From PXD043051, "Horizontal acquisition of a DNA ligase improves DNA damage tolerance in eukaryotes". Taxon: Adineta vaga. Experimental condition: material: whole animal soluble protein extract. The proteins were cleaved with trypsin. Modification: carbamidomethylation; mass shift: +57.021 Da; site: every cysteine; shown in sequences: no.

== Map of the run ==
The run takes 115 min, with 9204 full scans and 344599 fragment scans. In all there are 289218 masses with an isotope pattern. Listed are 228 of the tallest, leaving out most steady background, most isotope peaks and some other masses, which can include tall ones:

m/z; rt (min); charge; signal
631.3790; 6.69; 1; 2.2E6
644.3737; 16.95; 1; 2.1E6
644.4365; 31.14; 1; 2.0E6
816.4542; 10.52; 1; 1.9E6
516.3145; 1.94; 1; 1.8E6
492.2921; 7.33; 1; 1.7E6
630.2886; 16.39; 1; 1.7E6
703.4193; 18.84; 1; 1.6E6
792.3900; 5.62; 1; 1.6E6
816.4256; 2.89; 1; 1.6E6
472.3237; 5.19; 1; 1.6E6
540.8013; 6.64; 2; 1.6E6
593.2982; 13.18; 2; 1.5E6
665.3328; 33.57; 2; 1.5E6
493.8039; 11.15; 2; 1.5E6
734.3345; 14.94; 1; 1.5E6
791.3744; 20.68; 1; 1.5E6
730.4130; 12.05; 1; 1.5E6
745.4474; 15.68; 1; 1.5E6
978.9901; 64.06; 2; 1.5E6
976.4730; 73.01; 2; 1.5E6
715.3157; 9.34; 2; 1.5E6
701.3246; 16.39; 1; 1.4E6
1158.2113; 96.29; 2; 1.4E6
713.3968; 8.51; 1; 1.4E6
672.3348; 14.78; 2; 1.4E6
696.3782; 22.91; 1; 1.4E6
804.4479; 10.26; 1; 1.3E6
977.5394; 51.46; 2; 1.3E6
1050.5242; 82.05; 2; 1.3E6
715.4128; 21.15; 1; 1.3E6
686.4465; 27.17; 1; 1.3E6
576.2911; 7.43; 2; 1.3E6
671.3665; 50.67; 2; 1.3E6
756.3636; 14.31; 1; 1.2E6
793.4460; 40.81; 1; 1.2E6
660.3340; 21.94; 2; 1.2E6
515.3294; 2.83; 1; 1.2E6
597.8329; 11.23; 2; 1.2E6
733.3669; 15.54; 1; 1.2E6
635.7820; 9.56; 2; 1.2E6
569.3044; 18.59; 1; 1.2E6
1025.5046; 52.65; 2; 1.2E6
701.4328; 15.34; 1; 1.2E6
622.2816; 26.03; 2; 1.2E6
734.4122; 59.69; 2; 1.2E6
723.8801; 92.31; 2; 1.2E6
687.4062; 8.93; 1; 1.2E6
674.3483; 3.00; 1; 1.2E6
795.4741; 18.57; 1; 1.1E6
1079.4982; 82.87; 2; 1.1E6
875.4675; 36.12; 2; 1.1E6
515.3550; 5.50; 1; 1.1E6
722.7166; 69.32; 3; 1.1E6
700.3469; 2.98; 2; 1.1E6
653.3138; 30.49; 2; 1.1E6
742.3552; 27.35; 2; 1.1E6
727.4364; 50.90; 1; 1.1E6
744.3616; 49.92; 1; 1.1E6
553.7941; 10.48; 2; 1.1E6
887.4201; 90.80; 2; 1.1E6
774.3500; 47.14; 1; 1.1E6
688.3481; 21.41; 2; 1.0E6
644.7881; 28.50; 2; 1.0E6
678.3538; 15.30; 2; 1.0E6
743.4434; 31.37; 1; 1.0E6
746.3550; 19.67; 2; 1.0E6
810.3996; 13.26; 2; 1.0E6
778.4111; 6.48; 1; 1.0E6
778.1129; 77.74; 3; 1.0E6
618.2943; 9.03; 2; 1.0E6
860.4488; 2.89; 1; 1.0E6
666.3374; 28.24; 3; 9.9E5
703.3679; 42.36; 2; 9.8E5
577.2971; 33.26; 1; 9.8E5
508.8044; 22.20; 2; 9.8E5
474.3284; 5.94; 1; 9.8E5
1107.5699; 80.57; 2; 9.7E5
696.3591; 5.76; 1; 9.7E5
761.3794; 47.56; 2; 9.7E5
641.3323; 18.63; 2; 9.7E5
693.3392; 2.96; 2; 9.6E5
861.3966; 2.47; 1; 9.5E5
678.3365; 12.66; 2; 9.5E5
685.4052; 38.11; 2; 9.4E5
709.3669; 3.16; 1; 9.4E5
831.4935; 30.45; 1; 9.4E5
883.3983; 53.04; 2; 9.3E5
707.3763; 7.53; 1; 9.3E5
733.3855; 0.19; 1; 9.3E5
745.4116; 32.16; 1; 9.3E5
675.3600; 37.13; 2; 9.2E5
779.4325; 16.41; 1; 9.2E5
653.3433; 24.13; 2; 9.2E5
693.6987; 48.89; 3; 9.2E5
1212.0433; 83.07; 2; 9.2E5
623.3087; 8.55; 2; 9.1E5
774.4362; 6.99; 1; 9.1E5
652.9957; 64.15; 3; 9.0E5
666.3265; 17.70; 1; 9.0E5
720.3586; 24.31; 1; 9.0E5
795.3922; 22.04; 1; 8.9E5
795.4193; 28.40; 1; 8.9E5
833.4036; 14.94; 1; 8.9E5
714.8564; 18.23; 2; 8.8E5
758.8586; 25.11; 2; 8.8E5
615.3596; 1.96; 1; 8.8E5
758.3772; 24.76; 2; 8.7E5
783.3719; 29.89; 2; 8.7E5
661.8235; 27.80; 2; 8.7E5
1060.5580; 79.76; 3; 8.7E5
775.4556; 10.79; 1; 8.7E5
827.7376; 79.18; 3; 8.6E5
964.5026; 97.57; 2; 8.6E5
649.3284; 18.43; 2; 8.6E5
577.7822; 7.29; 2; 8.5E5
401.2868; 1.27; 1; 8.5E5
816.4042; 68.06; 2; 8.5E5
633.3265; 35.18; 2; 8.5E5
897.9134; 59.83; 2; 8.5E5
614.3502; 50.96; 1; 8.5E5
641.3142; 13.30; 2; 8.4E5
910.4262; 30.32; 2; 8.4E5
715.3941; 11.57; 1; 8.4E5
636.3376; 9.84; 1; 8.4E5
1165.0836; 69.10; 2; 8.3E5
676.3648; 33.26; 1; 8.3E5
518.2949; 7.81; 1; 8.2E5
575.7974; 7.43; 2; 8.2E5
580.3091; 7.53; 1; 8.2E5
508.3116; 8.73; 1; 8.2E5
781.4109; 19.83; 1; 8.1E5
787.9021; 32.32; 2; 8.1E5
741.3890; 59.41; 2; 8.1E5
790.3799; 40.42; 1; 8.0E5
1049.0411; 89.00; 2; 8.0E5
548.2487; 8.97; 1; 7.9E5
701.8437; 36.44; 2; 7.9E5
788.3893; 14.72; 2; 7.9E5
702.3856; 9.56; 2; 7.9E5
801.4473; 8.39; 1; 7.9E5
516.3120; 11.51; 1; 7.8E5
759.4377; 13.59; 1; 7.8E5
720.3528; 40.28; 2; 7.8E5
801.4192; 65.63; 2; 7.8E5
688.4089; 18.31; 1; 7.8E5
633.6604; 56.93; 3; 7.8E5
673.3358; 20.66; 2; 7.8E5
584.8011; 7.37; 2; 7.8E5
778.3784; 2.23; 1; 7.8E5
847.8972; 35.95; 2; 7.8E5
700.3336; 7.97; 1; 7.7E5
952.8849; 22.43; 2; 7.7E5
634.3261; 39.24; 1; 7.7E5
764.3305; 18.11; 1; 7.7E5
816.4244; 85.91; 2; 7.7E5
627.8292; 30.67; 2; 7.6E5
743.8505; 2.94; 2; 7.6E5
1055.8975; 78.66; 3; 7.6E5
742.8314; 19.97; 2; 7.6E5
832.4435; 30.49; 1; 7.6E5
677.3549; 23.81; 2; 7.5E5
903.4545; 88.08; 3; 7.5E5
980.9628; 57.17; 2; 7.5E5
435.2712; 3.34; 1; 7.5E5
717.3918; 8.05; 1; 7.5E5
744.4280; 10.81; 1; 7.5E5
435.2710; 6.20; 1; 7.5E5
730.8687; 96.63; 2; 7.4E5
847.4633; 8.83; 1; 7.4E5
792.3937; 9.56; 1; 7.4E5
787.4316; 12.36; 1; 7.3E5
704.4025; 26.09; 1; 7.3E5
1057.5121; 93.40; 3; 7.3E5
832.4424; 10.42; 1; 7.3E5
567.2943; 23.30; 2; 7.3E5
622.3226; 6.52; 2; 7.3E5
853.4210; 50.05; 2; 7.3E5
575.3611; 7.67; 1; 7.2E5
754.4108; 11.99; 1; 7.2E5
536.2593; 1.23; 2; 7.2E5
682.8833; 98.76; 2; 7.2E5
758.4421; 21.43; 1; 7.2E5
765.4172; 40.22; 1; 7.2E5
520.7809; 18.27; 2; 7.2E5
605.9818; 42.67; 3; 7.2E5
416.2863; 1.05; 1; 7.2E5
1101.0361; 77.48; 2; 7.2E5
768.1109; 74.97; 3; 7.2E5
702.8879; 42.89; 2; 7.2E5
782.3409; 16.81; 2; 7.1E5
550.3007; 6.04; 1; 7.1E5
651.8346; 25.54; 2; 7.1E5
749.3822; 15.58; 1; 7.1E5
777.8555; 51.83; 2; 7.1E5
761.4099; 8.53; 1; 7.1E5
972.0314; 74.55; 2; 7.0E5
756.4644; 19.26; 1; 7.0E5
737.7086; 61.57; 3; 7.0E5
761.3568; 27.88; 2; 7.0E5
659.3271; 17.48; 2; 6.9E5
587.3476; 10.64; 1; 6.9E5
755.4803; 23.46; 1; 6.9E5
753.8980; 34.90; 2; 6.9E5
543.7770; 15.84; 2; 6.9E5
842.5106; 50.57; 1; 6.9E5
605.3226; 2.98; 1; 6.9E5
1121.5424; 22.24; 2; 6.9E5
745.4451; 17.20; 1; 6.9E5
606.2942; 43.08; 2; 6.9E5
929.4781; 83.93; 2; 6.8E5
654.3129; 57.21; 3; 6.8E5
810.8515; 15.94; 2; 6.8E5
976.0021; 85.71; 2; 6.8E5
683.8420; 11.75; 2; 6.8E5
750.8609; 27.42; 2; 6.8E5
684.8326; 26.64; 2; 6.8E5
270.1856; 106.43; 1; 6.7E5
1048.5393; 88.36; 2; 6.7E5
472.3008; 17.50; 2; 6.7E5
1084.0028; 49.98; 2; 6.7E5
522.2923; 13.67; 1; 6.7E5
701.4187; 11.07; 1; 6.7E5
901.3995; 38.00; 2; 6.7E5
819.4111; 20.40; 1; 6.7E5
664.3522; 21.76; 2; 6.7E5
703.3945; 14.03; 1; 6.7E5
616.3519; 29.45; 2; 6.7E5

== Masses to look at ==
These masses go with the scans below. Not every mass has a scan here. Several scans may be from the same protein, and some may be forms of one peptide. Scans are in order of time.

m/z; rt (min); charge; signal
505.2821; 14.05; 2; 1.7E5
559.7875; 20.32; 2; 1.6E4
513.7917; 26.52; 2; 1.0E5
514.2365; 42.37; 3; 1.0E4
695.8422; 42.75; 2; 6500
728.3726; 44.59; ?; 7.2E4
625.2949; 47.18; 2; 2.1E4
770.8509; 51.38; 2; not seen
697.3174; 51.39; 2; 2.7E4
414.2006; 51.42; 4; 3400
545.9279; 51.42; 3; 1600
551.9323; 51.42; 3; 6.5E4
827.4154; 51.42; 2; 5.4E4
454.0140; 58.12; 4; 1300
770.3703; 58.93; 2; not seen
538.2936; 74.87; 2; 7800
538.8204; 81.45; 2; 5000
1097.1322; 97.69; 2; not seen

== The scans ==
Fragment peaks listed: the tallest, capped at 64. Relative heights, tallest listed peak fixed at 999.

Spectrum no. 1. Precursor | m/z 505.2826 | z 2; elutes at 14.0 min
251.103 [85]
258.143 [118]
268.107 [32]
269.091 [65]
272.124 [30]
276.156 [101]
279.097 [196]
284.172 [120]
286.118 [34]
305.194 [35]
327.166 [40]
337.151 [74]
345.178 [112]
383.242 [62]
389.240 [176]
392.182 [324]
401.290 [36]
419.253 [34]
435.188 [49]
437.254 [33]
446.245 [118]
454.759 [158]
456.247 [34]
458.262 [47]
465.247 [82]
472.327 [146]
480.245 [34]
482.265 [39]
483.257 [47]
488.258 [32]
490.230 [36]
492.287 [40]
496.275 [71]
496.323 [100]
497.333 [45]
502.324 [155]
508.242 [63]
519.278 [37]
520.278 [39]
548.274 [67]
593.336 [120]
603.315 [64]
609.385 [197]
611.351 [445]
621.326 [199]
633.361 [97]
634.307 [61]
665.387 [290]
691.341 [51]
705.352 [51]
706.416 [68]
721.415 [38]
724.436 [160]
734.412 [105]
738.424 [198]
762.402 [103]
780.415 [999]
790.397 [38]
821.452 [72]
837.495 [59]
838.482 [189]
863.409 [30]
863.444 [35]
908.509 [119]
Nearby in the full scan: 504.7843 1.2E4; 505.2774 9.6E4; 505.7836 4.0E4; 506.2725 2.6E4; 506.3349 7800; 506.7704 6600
Proposed peptide: DYKTILEK - 65% / something unlisted - 35%
Fragment annotation: 251.103 is a2, 258.143 is y2-H2O, 276.156 is y2, 279.097 is b2, 389.240 is y3, 480.245 is a4, 490.230 is b4-H2O, 496.275 is prec-H2O²⁺, 502.324 is y4, 508.242 is b4, 603.315 is b5-H2O, 621.326 is b5, 706.416 is a6, 734.412 is b6, 863.444 is b7

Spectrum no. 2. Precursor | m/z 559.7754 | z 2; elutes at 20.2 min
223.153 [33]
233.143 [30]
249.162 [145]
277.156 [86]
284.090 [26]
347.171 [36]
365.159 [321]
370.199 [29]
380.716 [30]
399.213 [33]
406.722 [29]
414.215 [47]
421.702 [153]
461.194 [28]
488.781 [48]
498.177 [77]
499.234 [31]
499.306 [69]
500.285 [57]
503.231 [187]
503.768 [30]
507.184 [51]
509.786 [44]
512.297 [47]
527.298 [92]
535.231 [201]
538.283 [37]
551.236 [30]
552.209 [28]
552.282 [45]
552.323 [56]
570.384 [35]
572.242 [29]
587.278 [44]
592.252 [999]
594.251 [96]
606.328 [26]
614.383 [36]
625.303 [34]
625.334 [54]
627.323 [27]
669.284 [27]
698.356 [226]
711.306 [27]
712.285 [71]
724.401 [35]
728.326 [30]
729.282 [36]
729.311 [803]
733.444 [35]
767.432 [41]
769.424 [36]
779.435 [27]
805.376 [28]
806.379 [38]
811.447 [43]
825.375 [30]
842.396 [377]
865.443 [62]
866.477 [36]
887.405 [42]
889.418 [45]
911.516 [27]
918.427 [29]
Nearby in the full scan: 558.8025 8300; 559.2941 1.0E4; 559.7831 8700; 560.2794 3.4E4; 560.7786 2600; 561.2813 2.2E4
Proposed peptide: LYLHGGMDGR - 99%
Fragment annotation: 249.162 is a2, 277.156 is b2, 347.171 is y3, 365.159 is y7²⁺, 414.215 is internal-YLH, 421.702 is y8²⁺, 499.306 is a4, 503.231 is y9²⁺, 527.298 is b4, 535.231 is y5, 592.252 is y6, 711.306 is y7-H2O, 712.285 is y7-NH3, 729.311 is y7, 825.375 is y8-NH3, 842.396 is y8, 887.405 is b8

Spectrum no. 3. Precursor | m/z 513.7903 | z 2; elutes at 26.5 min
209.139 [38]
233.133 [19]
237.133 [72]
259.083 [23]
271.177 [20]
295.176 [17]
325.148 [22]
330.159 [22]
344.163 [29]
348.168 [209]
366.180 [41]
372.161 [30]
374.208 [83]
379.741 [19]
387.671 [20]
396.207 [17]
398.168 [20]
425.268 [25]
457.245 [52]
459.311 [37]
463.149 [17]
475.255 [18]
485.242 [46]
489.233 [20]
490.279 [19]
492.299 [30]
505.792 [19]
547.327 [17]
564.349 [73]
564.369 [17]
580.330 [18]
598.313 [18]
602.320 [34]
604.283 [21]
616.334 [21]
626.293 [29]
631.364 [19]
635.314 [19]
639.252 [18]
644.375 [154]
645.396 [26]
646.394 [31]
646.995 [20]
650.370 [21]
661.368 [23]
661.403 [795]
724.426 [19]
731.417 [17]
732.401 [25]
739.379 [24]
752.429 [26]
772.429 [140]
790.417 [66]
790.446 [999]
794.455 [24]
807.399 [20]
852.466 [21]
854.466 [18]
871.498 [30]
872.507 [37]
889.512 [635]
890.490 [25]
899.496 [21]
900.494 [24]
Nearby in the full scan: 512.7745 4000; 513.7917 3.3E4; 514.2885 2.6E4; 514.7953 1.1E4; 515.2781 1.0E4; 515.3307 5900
Proposed peptide: HVEPYILR - 99%
Fragment annotation: 209.139 is a2, 237.133 is b2, 271.177 is y2-NH3, 348.168 is b3-H2O, 366.180 is b3, 374.208 is internal-PYI, 489.233 is internal-VEPY, 547.327 is y4-NH3, 564.349 is y4, 626.293 is b5, 644.375 is y5-NH3, 661.403 is y5, 739.379 is b6, 772.429 is y6-H2O, 790.446 is y6, 852.466 is b7, 871.498 is y7-H2O, 889.512 is y7

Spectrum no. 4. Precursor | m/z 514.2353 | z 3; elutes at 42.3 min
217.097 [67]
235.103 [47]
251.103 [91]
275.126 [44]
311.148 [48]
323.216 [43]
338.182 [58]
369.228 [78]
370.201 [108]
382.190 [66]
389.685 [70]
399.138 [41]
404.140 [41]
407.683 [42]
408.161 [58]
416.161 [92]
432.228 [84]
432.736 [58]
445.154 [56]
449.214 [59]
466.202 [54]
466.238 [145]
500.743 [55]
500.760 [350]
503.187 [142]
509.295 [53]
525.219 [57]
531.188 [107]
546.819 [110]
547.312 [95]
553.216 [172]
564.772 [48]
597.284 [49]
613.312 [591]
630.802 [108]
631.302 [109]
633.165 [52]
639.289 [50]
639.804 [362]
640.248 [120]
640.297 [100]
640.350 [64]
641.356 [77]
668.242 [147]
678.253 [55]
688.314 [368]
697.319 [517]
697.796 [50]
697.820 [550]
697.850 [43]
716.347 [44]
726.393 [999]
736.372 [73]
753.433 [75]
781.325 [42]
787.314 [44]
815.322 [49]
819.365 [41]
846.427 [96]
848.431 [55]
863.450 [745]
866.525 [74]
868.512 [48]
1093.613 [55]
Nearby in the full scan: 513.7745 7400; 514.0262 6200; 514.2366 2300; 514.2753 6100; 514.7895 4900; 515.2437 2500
Proposed peptide: FDYDHHIFQYR - 99%
Fragment annotation: 235.103 is a2, 275.126 is internal-HH, 338.182 is y2, 408.161 is b6²⁺, 432.228 is y6²⁺, 449.214 is y3-NH3, 466.238 is y3, 500.760 is y7²⁺, 531.188 is internal-DYDH, 553.216 is internal-YDHH, 613.312 is y4, 630.802 is y9-H2O²⁺, 631.302 is y9-NH3²⁺, 639.804 is y9²⁺, 678.253 is b5, 688.314 is y10-H2O²⁺, 697.319 is y10²⁺, 697.820 is y10²⁺ iso1, 726.393 is y5, 787.314 is a6, 815.322 is b6, 846.427 is y6-NH3, 863.450 is y6

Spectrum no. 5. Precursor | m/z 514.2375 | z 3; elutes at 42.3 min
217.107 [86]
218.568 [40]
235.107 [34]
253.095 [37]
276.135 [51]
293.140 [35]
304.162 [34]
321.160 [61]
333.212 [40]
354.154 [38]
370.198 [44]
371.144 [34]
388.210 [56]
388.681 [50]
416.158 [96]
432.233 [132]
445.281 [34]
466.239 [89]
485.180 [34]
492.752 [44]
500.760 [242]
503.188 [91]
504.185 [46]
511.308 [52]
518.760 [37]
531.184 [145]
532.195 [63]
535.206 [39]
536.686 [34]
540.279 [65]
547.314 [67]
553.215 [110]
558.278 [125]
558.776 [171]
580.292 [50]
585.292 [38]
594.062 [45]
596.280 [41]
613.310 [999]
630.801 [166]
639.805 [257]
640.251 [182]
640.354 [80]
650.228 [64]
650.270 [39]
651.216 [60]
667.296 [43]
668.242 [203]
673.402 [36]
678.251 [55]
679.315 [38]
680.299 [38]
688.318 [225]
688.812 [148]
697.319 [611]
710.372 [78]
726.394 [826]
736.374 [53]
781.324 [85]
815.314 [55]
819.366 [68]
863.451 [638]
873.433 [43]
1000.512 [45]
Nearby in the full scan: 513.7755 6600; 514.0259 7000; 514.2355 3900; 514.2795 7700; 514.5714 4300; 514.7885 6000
The same precursor as scan 4 and at about the same time. Shared peaks include that scan's y3, y4, y5, y6, y6²⁺, y7²⁺, y9²⁺ and y10²⁺.
Proposed peptide: FDYDHHIFQYR - 99%
Fragment annotation: 235.107 is a2, 253.095 is internal-DH, 276.135 is internal-FQ, 321.160 is y2-NH3, 388.210 is internal-HHI, 416.158 is internal-YDH, 432.233 is y6²⁺, 466.239 is y3, 500.760 is y7²⁺, 531.184 is internal-DYDH, 553.215 is internal-YDHH, 558.278 is y8²⁺, 558.776 is y8²⁺ iso1, 596.280 is y4-NH3, 613.310 is y4, 630.801 is y9-H2O²⁺, 639.805 is y9²⁺, 678.251 is b5, 688.318 is y10-H2O²⁺, 688.812 is y10-NH3²⁺, 697.319 is y10²⁺, 726.394 is y5, 815.314 is b6, 863.451 is y6, 1000.512 is y7

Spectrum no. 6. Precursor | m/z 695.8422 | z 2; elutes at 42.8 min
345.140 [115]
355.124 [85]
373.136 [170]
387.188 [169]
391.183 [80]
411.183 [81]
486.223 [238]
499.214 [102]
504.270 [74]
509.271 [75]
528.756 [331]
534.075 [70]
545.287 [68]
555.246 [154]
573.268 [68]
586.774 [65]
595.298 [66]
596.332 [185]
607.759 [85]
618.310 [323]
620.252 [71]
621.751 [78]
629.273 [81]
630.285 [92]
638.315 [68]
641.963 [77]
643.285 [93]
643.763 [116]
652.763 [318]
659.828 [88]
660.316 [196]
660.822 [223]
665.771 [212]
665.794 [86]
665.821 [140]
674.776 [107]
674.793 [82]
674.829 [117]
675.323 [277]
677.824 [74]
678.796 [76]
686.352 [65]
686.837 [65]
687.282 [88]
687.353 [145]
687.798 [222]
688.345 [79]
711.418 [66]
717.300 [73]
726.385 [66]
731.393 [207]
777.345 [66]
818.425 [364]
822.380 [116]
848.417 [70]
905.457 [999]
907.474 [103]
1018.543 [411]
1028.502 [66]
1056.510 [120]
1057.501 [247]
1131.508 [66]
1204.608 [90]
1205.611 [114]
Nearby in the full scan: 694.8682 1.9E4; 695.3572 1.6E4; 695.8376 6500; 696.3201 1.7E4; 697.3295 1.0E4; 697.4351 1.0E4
Proposed peptide: GEGELSSINLDEK - 99%
Fragment annotation: 345.140 is a4, 355.124 is b4-H2O, 373.136 is b4, 387.188 is internal-GELS, 391.183 is y3, 486.223 is b5, 504.270 is y4, 555.246 is b6-H2O, 618.310 is y5, 686.837 is prec-H2O²⁺, 731.393 is y6, 818.425 is y7, 905.457 is y8, 1018.543 is y9, 1204.608 is y11, 1205.611 is y11 iso1

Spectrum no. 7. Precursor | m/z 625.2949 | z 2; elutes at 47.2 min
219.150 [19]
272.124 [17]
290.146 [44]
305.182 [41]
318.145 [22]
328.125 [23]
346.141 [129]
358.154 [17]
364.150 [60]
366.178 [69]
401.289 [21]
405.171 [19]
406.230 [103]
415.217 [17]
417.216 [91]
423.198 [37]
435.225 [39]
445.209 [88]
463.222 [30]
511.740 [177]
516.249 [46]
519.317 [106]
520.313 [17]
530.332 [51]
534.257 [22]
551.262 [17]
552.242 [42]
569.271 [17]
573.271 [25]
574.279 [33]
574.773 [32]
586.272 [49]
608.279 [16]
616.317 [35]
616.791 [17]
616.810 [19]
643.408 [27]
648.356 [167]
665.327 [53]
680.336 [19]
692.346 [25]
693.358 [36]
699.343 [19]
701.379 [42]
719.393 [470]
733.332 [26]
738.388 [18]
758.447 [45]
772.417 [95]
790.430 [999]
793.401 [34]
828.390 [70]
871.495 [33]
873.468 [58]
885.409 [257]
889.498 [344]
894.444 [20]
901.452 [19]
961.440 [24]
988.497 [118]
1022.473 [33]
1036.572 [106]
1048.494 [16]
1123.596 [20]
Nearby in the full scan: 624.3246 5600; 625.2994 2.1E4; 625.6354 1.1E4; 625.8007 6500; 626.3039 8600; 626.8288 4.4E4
Proposed peptide: TCDDDIELLR - 90%
Fragment annotation: 401.289 is y3, 530.332 is y4, 574.773 is y9²⁺, 643.408 is y5, 758.447 is y6, 873.468 is y7, 988.497 is y8

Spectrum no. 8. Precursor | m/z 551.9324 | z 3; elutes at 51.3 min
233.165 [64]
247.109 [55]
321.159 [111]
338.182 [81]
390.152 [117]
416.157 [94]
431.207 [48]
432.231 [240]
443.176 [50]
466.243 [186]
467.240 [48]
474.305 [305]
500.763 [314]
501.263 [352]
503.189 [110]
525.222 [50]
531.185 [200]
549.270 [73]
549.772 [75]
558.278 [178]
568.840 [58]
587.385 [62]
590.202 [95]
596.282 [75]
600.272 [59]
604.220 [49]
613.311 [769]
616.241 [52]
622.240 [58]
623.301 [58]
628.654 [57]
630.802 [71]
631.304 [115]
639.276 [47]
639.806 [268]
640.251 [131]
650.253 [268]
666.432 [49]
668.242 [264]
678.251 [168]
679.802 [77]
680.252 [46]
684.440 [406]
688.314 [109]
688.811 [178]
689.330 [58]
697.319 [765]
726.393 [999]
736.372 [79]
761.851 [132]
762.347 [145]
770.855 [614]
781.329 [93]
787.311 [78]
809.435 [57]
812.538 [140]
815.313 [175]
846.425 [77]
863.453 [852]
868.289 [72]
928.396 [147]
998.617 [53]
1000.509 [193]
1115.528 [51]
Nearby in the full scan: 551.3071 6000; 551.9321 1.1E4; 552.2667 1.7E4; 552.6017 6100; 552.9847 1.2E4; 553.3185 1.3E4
Against scan 5, the neutral mass is about 113.08 Da heavier. The peaks in common include scan 5's y5, y6, y6²⁺, y7, y7²⁺, y8²⁺, y9²⁺ and y10²⁺. Shifted by that mass: that scan's b6 to 928.396 (b7 here).
Proposed peptide: LFDYDHHIFQYR - 99%
Fragment annotation: 233.165 is a2, 321.159 is y2-NH3, 338.182 is y2, 390.152 is internal-DHH, 416.157 is internal-YDH, 432.231 is y6²⁺, 466.243 is y3, 500.763 is y7²⁺, 501.263 is y7²⁺ iso1, 531.185 is internal-DYDH, 549.270 is y8-H2O²⁺, 549.772 is y8-H2O²⁺ iso1, 558.278 is y8²⁺, 596.282 is y4-NH3, 613.311 is y4, 630.802 is y9-H2O²⁺, 639.806 is y9²⁺, 688.314 is y10-H2O²⁺, 688.811 is y10-NH3²⁺, 697.319 is y10²⁺, 726.393 is y5, 761.851 is y11-H2O²⁺, 762.347 is y11-NH3²⁺, 770.855 is y11²⁺, 846.425 is y6-NH3, 863.453 is y6, 928.396 is b7, 1000.509 is y7, 1115.528 is y8

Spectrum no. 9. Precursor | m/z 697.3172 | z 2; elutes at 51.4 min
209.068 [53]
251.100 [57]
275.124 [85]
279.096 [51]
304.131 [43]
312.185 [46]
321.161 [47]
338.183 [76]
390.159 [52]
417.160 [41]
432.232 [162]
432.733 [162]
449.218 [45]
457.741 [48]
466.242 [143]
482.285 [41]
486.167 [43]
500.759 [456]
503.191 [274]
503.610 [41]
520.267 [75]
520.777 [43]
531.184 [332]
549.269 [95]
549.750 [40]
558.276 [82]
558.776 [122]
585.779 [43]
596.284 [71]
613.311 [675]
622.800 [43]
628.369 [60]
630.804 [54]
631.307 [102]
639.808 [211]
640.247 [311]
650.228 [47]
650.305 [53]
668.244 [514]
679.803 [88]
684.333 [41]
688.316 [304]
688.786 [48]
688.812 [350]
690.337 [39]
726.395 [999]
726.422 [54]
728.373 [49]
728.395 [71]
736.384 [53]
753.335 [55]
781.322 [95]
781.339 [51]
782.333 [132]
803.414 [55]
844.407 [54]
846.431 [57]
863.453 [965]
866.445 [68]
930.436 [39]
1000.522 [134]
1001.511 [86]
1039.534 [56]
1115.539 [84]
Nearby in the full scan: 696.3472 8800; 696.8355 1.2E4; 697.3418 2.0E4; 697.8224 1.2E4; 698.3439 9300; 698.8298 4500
Compared with scan 4, the neutral mass is about 147.06 Da lighter. Shared peaks include scan 4's y2, y3, y4, y5, y6, y6²⁺, y7²⁺ and y9²⁺. Moved by the same mass: scan 4's b5 to 531.184 (b4 here), b6 to 668.244 (b5 here).
Proposed peptide: DYDHHIFQYR - 99%
Fragment annotation: 251.100 is a2, 275.124 is internal-HH, 279.096 is b2, 321.161 is y2-NH3, 338.183 is y2, 432.232 is y6²⁺, 432.733 is y6²⁺ iso1, 449.218 is y3-NH3, 466.242 is y3, 500.759 is y7²⁺, 503.191 is a4, 531.184 is b4, 549.269 is y8-H2O²⁺, 558.276 is y8²⁺, 596.284 is y4-NH3, 613.311 is y4, 630.804 is y9-H2O²⁺, 639.808 is y9²⁺, 640.247 is a5, 650.228 is b5-H2O, 668.244 is b5, 688.316 is prec-H2O²⁺, 688.812 is prec-NH3²⁺, 726.395 is y5, 753.335 is a6, 781.322 is b6, 846.431 is y6-NH3, 863.453 is y6, 1000.522 is y7, 1115.539 is y8

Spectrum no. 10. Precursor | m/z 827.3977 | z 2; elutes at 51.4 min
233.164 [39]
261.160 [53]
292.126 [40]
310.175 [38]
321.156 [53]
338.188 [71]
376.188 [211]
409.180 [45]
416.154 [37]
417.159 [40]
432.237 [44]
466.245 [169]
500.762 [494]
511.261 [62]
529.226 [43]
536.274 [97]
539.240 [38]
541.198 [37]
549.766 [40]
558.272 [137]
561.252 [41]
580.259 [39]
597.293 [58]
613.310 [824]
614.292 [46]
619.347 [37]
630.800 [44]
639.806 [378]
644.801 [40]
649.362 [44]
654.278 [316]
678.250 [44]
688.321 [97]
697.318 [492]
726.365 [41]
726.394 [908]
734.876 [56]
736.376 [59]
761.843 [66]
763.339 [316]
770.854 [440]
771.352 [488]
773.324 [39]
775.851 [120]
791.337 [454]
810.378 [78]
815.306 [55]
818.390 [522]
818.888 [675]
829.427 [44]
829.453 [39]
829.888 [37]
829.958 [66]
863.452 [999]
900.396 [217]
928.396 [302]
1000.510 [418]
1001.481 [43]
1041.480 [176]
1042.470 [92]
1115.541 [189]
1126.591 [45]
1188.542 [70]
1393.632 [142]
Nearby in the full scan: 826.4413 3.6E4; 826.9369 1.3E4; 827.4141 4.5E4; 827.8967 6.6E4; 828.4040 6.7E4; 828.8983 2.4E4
The same neutral mass as scan 8, at another charge and at about the same time. Shared peaks include scan 8's y6, y7, y7²⁺, y8, y8²⁺, y9²⁺, y10²⁺ and y11²⁺.
Proposed peptide: LFDYDHHIFQYR - 99%
Fragment annotation: 233.164 is a2, 261.160 is b2, 321.156 is y2-NH3, 376.188 is b3, 416.154 is internal-YDH, 466.245 is y3, 500.762 is y7²⁺, 541.198 is internal-FDYD, 549.766 is y8-NH3²⁺, 558.272 is y8²⁺, 613.310 is y4, 630.800 is y9-H2O²⁺, 639.806 is y9²⁺, 654.278 is b5, 697.318 is y10²⁺, 726.394 is y5, 761.843 is y11-H2O²⁺, 763.339 is a6, 770.854 is y11²⁺, 771.352 is y11²⁺ iso1, 773.324 is b6-H2O, 791.337 is b6, 818.390 is prec-H2O²⁺, 818.888 is prec-NH3²⁺, 863.452 is y6, 900.396 is a7, 928.396 is b7, 1000.510 is y7, 1041.480 is b8, 1115.541 is y8, 1188.542 is b9, 1393.632 is y10

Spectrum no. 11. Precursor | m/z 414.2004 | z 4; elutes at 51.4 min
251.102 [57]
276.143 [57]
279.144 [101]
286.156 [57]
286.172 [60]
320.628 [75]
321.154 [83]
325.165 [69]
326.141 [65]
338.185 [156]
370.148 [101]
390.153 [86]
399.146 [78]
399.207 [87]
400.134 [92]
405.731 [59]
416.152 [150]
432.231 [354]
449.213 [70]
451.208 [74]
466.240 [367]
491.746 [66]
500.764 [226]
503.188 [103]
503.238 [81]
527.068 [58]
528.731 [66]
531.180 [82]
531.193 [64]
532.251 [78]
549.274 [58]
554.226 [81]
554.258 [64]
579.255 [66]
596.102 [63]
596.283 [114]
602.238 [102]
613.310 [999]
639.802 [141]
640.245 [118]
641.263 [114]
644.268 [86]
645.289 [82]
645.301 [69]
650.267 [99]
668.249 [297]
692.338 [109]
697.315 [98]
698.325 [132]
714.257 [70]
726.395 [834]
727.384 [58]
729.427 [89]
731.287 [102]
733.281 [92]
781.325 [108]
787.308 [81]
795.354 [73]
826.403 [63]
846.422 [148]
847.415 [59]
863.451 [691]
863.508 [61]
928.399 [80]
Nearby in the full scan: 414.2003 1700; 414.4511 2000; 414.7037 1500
The same neutral mass as scan 8, at another charge and at about the same time. Shared peaks include that scan's y3, y4, y5, y6, y6²⁺, y7²⁺, y9²⁺ and y10²⁺.
Proposed peptide: LFDYDHHIFQYR - 99%
Fragment annotation: 321.154 is y2-NH3, 338.185 is y2, 390.153 is internal-DHH, 432.231 is y6²⁺, 449.213 is y3-NH3, 466.240 is y3, 500.764 is y7²⁺, 503.238 is internal-DHHI, 549.274 is y8-H2O²⁺, 596.283 is y4-NH3, 613.310 is y4, 639.802 is y9²⁺, 697.315 is y10²⁺, 726.395 is y5, 846.422 is y6-NH3, 863.451 is y6, 928.399 is b7

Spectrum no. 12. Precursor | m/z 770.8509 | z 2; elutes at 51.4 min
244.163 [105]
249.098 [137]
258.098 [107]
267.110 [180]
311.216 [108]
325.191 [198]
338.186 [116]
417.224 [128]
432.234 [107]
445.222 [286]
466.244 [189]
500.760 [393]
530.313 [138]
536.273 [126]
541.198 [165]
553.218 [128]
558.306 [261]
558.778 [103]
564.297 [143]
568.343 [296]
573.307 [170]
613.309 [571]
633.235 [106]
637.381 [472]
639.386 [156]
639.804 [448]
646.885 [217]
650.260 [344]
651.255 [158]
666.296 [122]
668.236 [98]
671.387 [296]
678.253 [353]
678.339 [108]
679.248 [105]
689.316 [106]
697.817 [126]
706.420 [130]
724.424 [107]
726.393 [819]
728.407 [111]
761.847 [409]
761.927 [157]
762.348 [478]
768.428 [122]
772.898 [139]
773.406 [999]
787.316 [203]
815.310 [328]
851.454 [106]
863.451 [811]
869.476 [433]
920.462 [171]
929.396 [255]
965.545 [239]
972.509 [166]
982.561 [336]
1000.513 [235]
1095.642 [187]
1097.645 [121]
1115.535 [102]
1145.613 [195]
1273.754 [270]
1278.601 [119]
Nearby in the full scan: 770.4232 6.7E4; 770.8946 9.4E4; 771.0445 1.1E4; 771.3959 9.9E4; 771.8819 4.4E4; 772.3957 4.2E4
Same neutral mass as scan 4, at another charge, but 9 min later. Shared peaks include scan 4's y2, y3, y4, y5, y6, y6²⁺, y7²⁺ and y9²⁺.
Proposed peptide: FDYDHHIFQYR - 99%
Fragment annotation: 338.186 is y2, 432.234 is y6²⁺, 466.244 is y3, 500.760 is y7²⁺, 541.198 is b4, 553.218 is internal-YDHH, 613.309 is y4, 639.804 is y9²⁺, 650.260 is a5, 678.253 is b5, 726.393 is y5, 761.847 is prec-H2O²⁺, 762.348 is prec-NH3²⁺, 787.316 is a6, 815.310 is b6, 863.451 is y6, 1000.513 is y7, 1115.535 is y8, 1278.601 is y9

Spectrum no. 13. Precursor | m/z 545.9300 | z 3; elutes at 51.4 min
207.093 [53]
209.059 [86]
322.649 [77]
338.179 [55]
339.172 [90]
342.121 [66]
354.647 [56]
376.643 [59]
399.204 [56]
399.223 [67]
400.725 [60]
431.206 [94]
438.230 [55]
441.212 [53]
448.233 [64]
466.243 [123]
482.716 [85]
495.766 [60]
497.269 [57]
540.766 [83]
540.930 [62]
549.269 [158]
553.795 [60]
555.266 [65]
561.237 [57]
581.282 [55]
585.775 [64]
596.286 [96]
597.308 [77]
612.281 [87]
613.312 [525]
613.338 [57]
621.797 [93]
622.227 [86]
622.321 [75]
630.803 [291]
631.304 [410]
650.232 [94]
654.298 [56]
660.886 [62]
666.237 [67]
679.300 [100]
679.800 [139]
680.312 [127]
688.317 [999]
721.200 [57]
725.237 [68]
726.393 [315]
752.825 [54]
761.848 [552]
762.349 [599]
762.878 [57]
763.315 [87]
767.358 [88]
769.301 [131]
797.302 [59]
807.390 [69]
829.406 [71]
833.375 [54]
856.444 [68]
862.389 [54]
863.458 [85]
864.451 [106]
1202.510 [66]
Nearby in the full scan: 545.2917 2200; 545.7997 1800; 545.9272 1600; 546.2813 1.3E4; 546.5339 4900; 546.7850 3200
Against scan 11, the neutral mass is about 18.00 Da lighter. The peaks in common include scan 11's y3, y4, y5 and y6. Shifted by that mass, divided by the ion's charge: that scan's y9²⁺ to 630.803, y10²⁺ to 688.317.
Proposed peptide: LFDYD[-18.0106]HHIFQYR - 90%
Fragment annotation: 448.233 is y3-H2O, 466.243 is y3, 549.269 is y8²⁺, 585.775 is b9²⁺, 596.286 is y4-NH3, 613.312 is y4, 621.797 is y9-H2O²⁺, 630.803 is y9²⁺, 631.304 is y9²⁺ iso1, 679.800 is y10-NH3²⁺, 688.317 is y10²⁺, 726.393 is y5, 761.848 is y11²⁺, 762.349 is y11²⁺ iso1, 863.458 is y6

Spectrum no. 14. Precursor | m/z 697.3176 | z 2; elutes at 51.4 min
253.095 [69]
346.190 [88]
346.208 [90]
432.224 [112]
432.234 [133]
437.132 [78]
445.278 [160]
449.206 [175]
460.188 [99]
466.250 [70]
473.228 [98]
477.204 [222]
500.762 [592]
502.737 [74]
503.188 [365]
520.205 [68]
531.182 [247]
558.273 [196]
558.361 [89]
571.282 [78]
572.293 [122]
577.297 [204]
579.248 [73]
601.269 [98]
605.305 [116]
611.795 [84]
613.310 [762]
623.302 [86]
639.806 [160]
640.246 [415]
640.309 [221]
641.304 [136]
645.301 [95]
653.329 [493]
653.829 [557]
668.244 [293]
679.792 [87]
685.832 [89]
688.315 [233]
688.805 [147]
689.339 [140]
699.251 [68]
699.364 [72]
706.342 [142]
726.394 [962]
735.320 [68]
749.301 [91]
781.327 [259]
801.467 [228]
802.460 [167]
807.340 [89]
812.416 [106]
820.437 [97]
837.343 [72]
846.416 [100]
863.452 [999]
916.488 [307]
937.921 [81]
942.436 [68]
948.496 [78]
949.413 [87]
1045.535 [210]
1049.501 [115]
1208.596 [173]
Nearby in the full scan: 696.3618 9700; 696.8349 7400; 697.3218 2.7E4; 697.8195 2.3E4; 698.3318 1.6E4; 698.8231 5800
The same precursor as scan 9 and at about the same time. Recurring here: scan 9's b6, y4, y5, y6, y6²⁺, y7²⁺, y8²⁺ and y9²⁺.
Proposed peptide: DYDHHIFQYR - 99%
Fragment annotation: 253.095 is internal-DH, 432.234 is y6²⁺, 500.762 is y7²⁺, 503.188 is a4, 531.182 is b4, 558.273 is y8²⁺, 613.310 is y4, 639.806 is y9²⁺, 640.246 is a5, 640.309 is y9²⁺ iso1, 668.244 is b5, 688.315 is prec-H2O²⁺, 688.805 is prec-NH3²⁺, 726.394 is y5, 781.327 is b6, 863.452 is y6

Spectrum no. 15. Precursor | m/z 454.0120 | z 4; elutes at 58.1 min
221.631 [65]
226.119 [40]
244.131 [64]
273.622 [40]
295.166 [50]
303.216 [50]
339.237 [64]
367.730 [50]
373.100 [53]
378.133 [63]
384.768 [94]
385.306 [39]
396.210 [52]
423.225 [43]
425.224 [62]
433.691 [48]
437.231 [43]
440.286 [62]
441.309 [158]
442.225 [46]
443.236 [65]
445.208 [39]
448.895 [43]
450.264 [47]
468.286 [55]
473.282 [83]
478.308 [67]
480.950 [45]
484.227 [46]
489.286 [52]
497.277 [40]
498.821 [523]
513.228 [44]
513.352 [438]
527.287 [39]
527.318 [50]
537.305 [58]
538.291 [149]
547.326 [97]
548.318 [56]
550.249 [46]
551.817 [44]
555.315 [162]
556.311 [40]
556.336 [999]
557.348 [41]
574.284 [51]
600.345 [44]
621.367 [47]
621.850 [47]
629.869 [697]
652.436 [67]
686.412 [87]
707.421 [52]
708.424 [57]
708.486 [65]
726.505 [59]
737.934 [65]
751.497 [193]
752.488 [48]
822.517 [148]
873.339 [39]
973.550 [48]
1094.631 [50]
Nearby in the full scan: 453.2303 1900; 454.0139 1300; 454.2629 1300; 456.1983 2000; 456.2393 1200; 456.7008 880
Proposed peptide: DKPTLFDDIVRPLKR - 99%
Fragment annotation: 226.119 is b2-H2O, 244.131 is b2, 303.216 is y2, 339.237 is internal-PLK, 378.133 is internal-FDD, 384.768 is y6²⁺, 440.286 is internal-KPTL, 441.309 is y7²⁺, 498.821 is y8²⁺, 513.352 is y4, 527.318 is a5, 537.305 is b5-H2O, 538.291 is b5-NH3, 547.326 is y9-H2O²⁺, 555.315 is b5, 556.336 is y9²⁺, 629.869 is y10²⁺, 652.436 is y5-NH3, 686.412 is y11²⁺, 751.497 is y6-NH3, 1094.631 is y9-NH3

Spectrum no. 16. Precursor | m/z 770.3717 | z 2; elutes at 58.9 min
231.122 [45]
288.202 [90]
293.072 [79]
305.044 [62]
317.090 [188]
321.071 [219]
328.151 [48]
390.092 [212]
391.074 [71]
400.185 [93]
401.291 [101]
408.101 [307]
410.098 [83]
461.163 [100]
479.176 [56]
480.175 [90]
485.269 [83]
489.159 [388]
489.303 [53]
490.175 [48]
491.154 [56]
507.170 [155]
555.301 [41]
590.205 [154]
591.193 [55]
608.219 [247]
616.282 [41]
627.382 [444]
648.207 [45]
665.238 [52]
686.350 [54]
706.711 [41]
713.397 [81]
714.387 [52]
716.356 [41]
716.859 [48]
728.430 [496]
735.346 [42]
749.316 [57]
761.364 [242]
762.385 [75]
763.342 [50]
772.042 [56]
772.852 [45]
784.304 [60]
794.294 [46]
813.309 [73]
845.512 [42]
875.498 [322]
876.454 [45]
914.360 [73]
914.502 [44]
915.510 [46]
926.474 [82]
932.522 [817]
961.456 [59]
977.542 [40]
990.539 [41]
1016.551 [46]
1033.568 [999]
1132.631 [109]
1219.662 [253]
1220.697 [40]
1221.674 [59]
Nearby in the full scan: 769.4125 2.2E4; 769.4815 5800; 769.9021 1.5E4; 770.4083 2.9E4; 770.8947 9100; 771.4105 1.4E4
Proposed peptide: CCSVTGFTPE[+14.0157]VIR - 85% / CCSVTGFTPEVIR[+14.0157] - 5%
The peaks do not settle the modification site.
Fragment annotation (top candidate): 288.202 is y2, 293.072 is a2, 321.071 is b2, 390.092 is b3-H2O, 408.101 is b3, 479.176 is a4, 489.159 is b4-H2O, 507.170 is b4, 590.205 is b5-H2O, 608.219 is b5, 627.382 is y5, 665.238 is b6, 728.430 is y6, 761.364 is prec-H2O²⁺, 794.294 is b7-H2O, 875.498 is y7, 914.502 is y8-H2O, 915.510 is y8-H2O iso1, 932.522 is y8, 1016.551 is y9-NH3, 1033.568 is y9, 1132.631 is y10, 1219.662 is y11

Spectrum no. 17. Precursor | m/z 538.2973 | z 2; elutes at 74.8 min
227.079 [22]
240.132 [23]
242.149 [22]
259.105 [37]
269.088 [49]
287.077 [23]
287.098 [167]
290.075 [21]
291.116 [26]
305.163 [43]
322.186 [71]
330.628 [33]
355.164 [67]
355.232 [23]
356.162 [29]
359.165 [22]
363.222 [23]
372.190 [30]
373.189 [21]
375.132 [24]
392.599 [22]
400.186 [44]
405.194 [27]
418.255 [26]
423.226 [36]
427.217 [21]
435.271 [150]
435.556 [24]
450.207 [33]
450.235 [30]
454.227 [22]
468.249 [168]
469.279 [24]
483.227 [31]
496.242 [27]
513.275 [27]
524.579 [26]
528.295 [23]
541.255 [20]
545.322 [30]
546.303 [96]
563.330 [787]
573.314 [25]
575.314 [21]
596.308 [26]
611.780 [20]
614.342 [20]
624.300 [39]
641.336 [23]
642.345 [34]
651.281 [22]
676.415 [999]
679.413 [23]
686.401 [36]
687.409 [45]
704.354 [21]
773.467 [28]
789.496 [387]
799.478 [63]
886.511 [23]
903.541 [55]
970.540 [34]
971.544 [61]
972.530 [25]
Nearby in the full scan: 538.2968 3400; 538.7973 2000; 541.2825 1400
Proposed peptide: [+42.0106]-M[+15.9949]LPLQLFR - 45% / something unlisted - 55%
Fragment annotation: 242.149 is internal-LQ, 305.163 is y2-NH3, 322.186 is y2, 355.232 is internal-LQL, 400.186 is b3, 435.271 is y3, 513.275 is b4, 545.322 is y4-H2O, 546.303 is y4-NH3, 563.330 is y4, 624.300 is b5-NH3, 641.336 is b5, 676.415 is y5, 773.467 is y6

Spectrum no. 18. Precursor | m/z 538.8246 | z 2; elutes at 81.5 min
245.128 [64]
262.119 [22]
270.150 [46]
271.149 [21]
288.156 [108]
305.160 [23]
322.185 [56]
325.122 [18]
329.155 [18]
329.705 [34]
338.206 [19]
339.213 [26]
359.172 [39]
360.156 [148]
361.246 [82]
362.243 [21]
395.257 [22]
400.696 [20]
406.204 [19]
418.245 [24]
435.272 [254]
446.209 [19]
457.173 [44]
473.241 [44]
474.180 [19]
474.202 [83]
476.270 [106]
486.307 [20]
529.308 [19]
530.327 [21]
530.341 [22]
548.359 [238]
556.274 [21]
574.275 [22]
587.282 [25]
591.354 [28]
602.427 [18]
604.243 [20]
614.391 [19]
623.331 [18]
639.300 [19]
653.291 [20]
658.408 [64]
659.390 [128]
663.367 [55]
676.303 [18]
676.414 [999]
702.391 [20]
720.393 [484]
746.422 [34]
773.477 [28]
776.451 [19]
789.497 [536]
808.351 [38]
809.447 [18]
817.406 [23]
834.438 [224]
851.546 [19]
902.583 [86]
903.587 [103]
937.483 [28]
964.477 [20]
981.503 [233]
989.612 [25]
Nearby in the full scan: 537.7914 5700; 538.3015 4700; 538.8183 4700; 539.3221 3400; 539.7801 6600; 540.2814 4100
Proposed peptide: SSLIQILFR - 98%
Fragment annotation: 270.150 is b3-H2O, 288.156 is b3, 305.160 is y2-NH3, 322.185 is y2, 395.257 is y6²⁺, 418.245 is y3-NH3, 435.272 is y3, 486.307 is y8-H2O²⁺, 529.308 is b5, 530.341 is y4-H2O, 548.359 is y4, 659.390 is y5-NH3, 676.414 is y5, 789.497 is y6, 902.583 is y7, 989.612 is y8

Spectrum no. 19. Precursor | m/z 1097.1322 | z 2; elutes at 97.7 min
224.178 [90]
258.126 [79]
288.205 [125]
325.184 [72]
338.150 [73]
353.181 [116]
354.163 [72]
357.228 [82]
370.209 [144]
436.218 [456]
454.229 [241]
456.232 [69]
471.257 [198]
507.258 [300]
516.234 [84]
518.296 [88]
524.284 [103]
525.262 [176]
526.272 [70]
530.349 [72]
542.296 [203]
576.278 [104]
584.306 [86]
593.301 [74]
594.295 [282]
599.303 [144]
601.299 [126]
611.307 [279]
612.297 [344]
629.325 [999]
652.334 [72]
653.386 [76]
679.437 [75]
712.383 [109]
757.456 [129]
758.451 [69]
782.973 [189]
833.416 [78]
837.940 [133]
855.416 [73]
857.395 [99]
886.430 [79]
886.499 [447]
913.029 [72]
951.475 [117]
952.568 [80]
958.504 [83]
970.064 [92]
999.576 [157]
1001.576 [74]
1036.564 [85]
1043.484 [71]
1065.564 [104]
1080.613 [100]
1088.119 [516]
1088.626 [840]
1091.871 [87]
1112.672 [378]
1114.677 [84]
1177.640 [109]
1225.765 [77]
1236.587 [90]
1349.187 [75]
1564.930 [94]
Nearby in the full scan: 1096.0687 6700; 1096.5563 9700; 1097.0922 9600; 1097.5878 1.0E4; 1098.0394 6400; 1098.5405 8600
Proposed peptide: Q[+0.9840]QVIASPEIIILEDLQILR selected as M+1 - 25% / QQ[+0.9840]VIASPEIIILEDLQILR selected as M+1 - 25% / something unlisted - 50%
Fragment annotation (top candidate): 288.205 is y2, 611.307 is b6-NH3, 679.437 is internal-PEIIIL, 757.456 is y6, 782.973 is y13²⁺, 886.499 is y7, 999.576 is y8, 1080.613 is b10, 1088.119 is prec-NH3²⁺, 1088.626 is prec-NH3²⁺ iso1, 1112.672 is y9, 1225.765 is y10, 1564.930 is y13

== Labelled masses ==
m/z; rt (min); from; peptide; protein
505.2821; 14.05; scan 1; DYKTILEK (uncertain); -
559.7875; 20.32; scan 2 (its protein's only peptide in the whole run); LYLHGGMDGR; DYW domain-containing protein (A0A815Q2M5) (rests on one peptide)
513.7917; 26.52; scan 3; HVEPYILR; a variant or close relative of Chorein N-terminal domain-containing protein (A0A815RME5)
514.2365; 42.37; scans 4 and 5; FDYDHHIFQYR; Chorein N-terminal domain-containing protein (A0A815RME5)
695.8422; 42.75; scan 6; GEGELSSINLDEK; Chorein N-terminal domain-containing protein (A0A815RME5)
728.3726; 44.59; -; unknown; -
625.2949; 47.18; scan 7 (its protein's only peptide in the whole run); TCDDDIELLR; phosphatidylinositol-3,5-bisphosphate 3-phosphatase (A0A815KLG8) (rests on one peptide)
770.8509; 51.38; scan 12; FDYDHHIFQYR; Chorein N-terminal domain-containing protein (A0A815RME5)
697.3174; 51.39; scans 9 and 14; DYDHHIFQYR; Chorein N-terminal domain-containing protein (A0A815RME5)
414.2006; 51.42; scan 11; LFDYDHHIFQYR; Chorein N-terminal domain-containing protein (A0A815RME5)
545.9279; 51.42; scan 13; LFDYD[-18.0106]HHIFQYR; Chorein N-terminal domain-containing protein (A0A815RME5)
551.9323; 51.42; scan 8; LFDYDHHIFQYR; Chorein N-terminal domain-containing protein (A0A815RME5)
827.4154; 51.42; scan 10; LFDYDHHIFQYR; Chorein N-terminal domain-containing protein (A0A815RME5)
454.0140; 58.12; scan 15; DKPTLFDDIVRPLKR; Elongator complex protein 6 (A0A815Z631)
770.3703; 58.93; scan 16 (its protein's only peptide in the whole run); CCSVTGFTPE[+14.0157]VIR (site uncertain); EF-hand domain-containing protein (A0A815RRF4) (rests on one peptide)
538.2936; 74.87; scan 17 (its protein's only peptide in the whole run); [+42.0106]-M[+15.9949]LPLQLFR (only a guess); Uncharacterized protein (A0A815X184), if the peptide is right (rests on one peptide)
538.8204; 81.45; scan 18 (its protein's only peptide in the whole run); SSLIQILFR; Uncharacterized protein (A0A813MMA9) (rests on one peptide)
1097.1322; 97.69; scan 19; Q[+0.9840]QVIASPEIIILEDLQILR selected as M+1 (only a guess); Elongator complex protein 6 (A0A815Z631), if the peptide is right

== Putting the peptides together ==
- Scans 3, 4, 5, 6, 8, 9, 10, 11, 12, 13 and 14: 5 peptides of Chorein N-terminal domain-containing protein (XAT740_LOCUS38313, A0A815RME5, Adineta ricciae) or of its close relatives.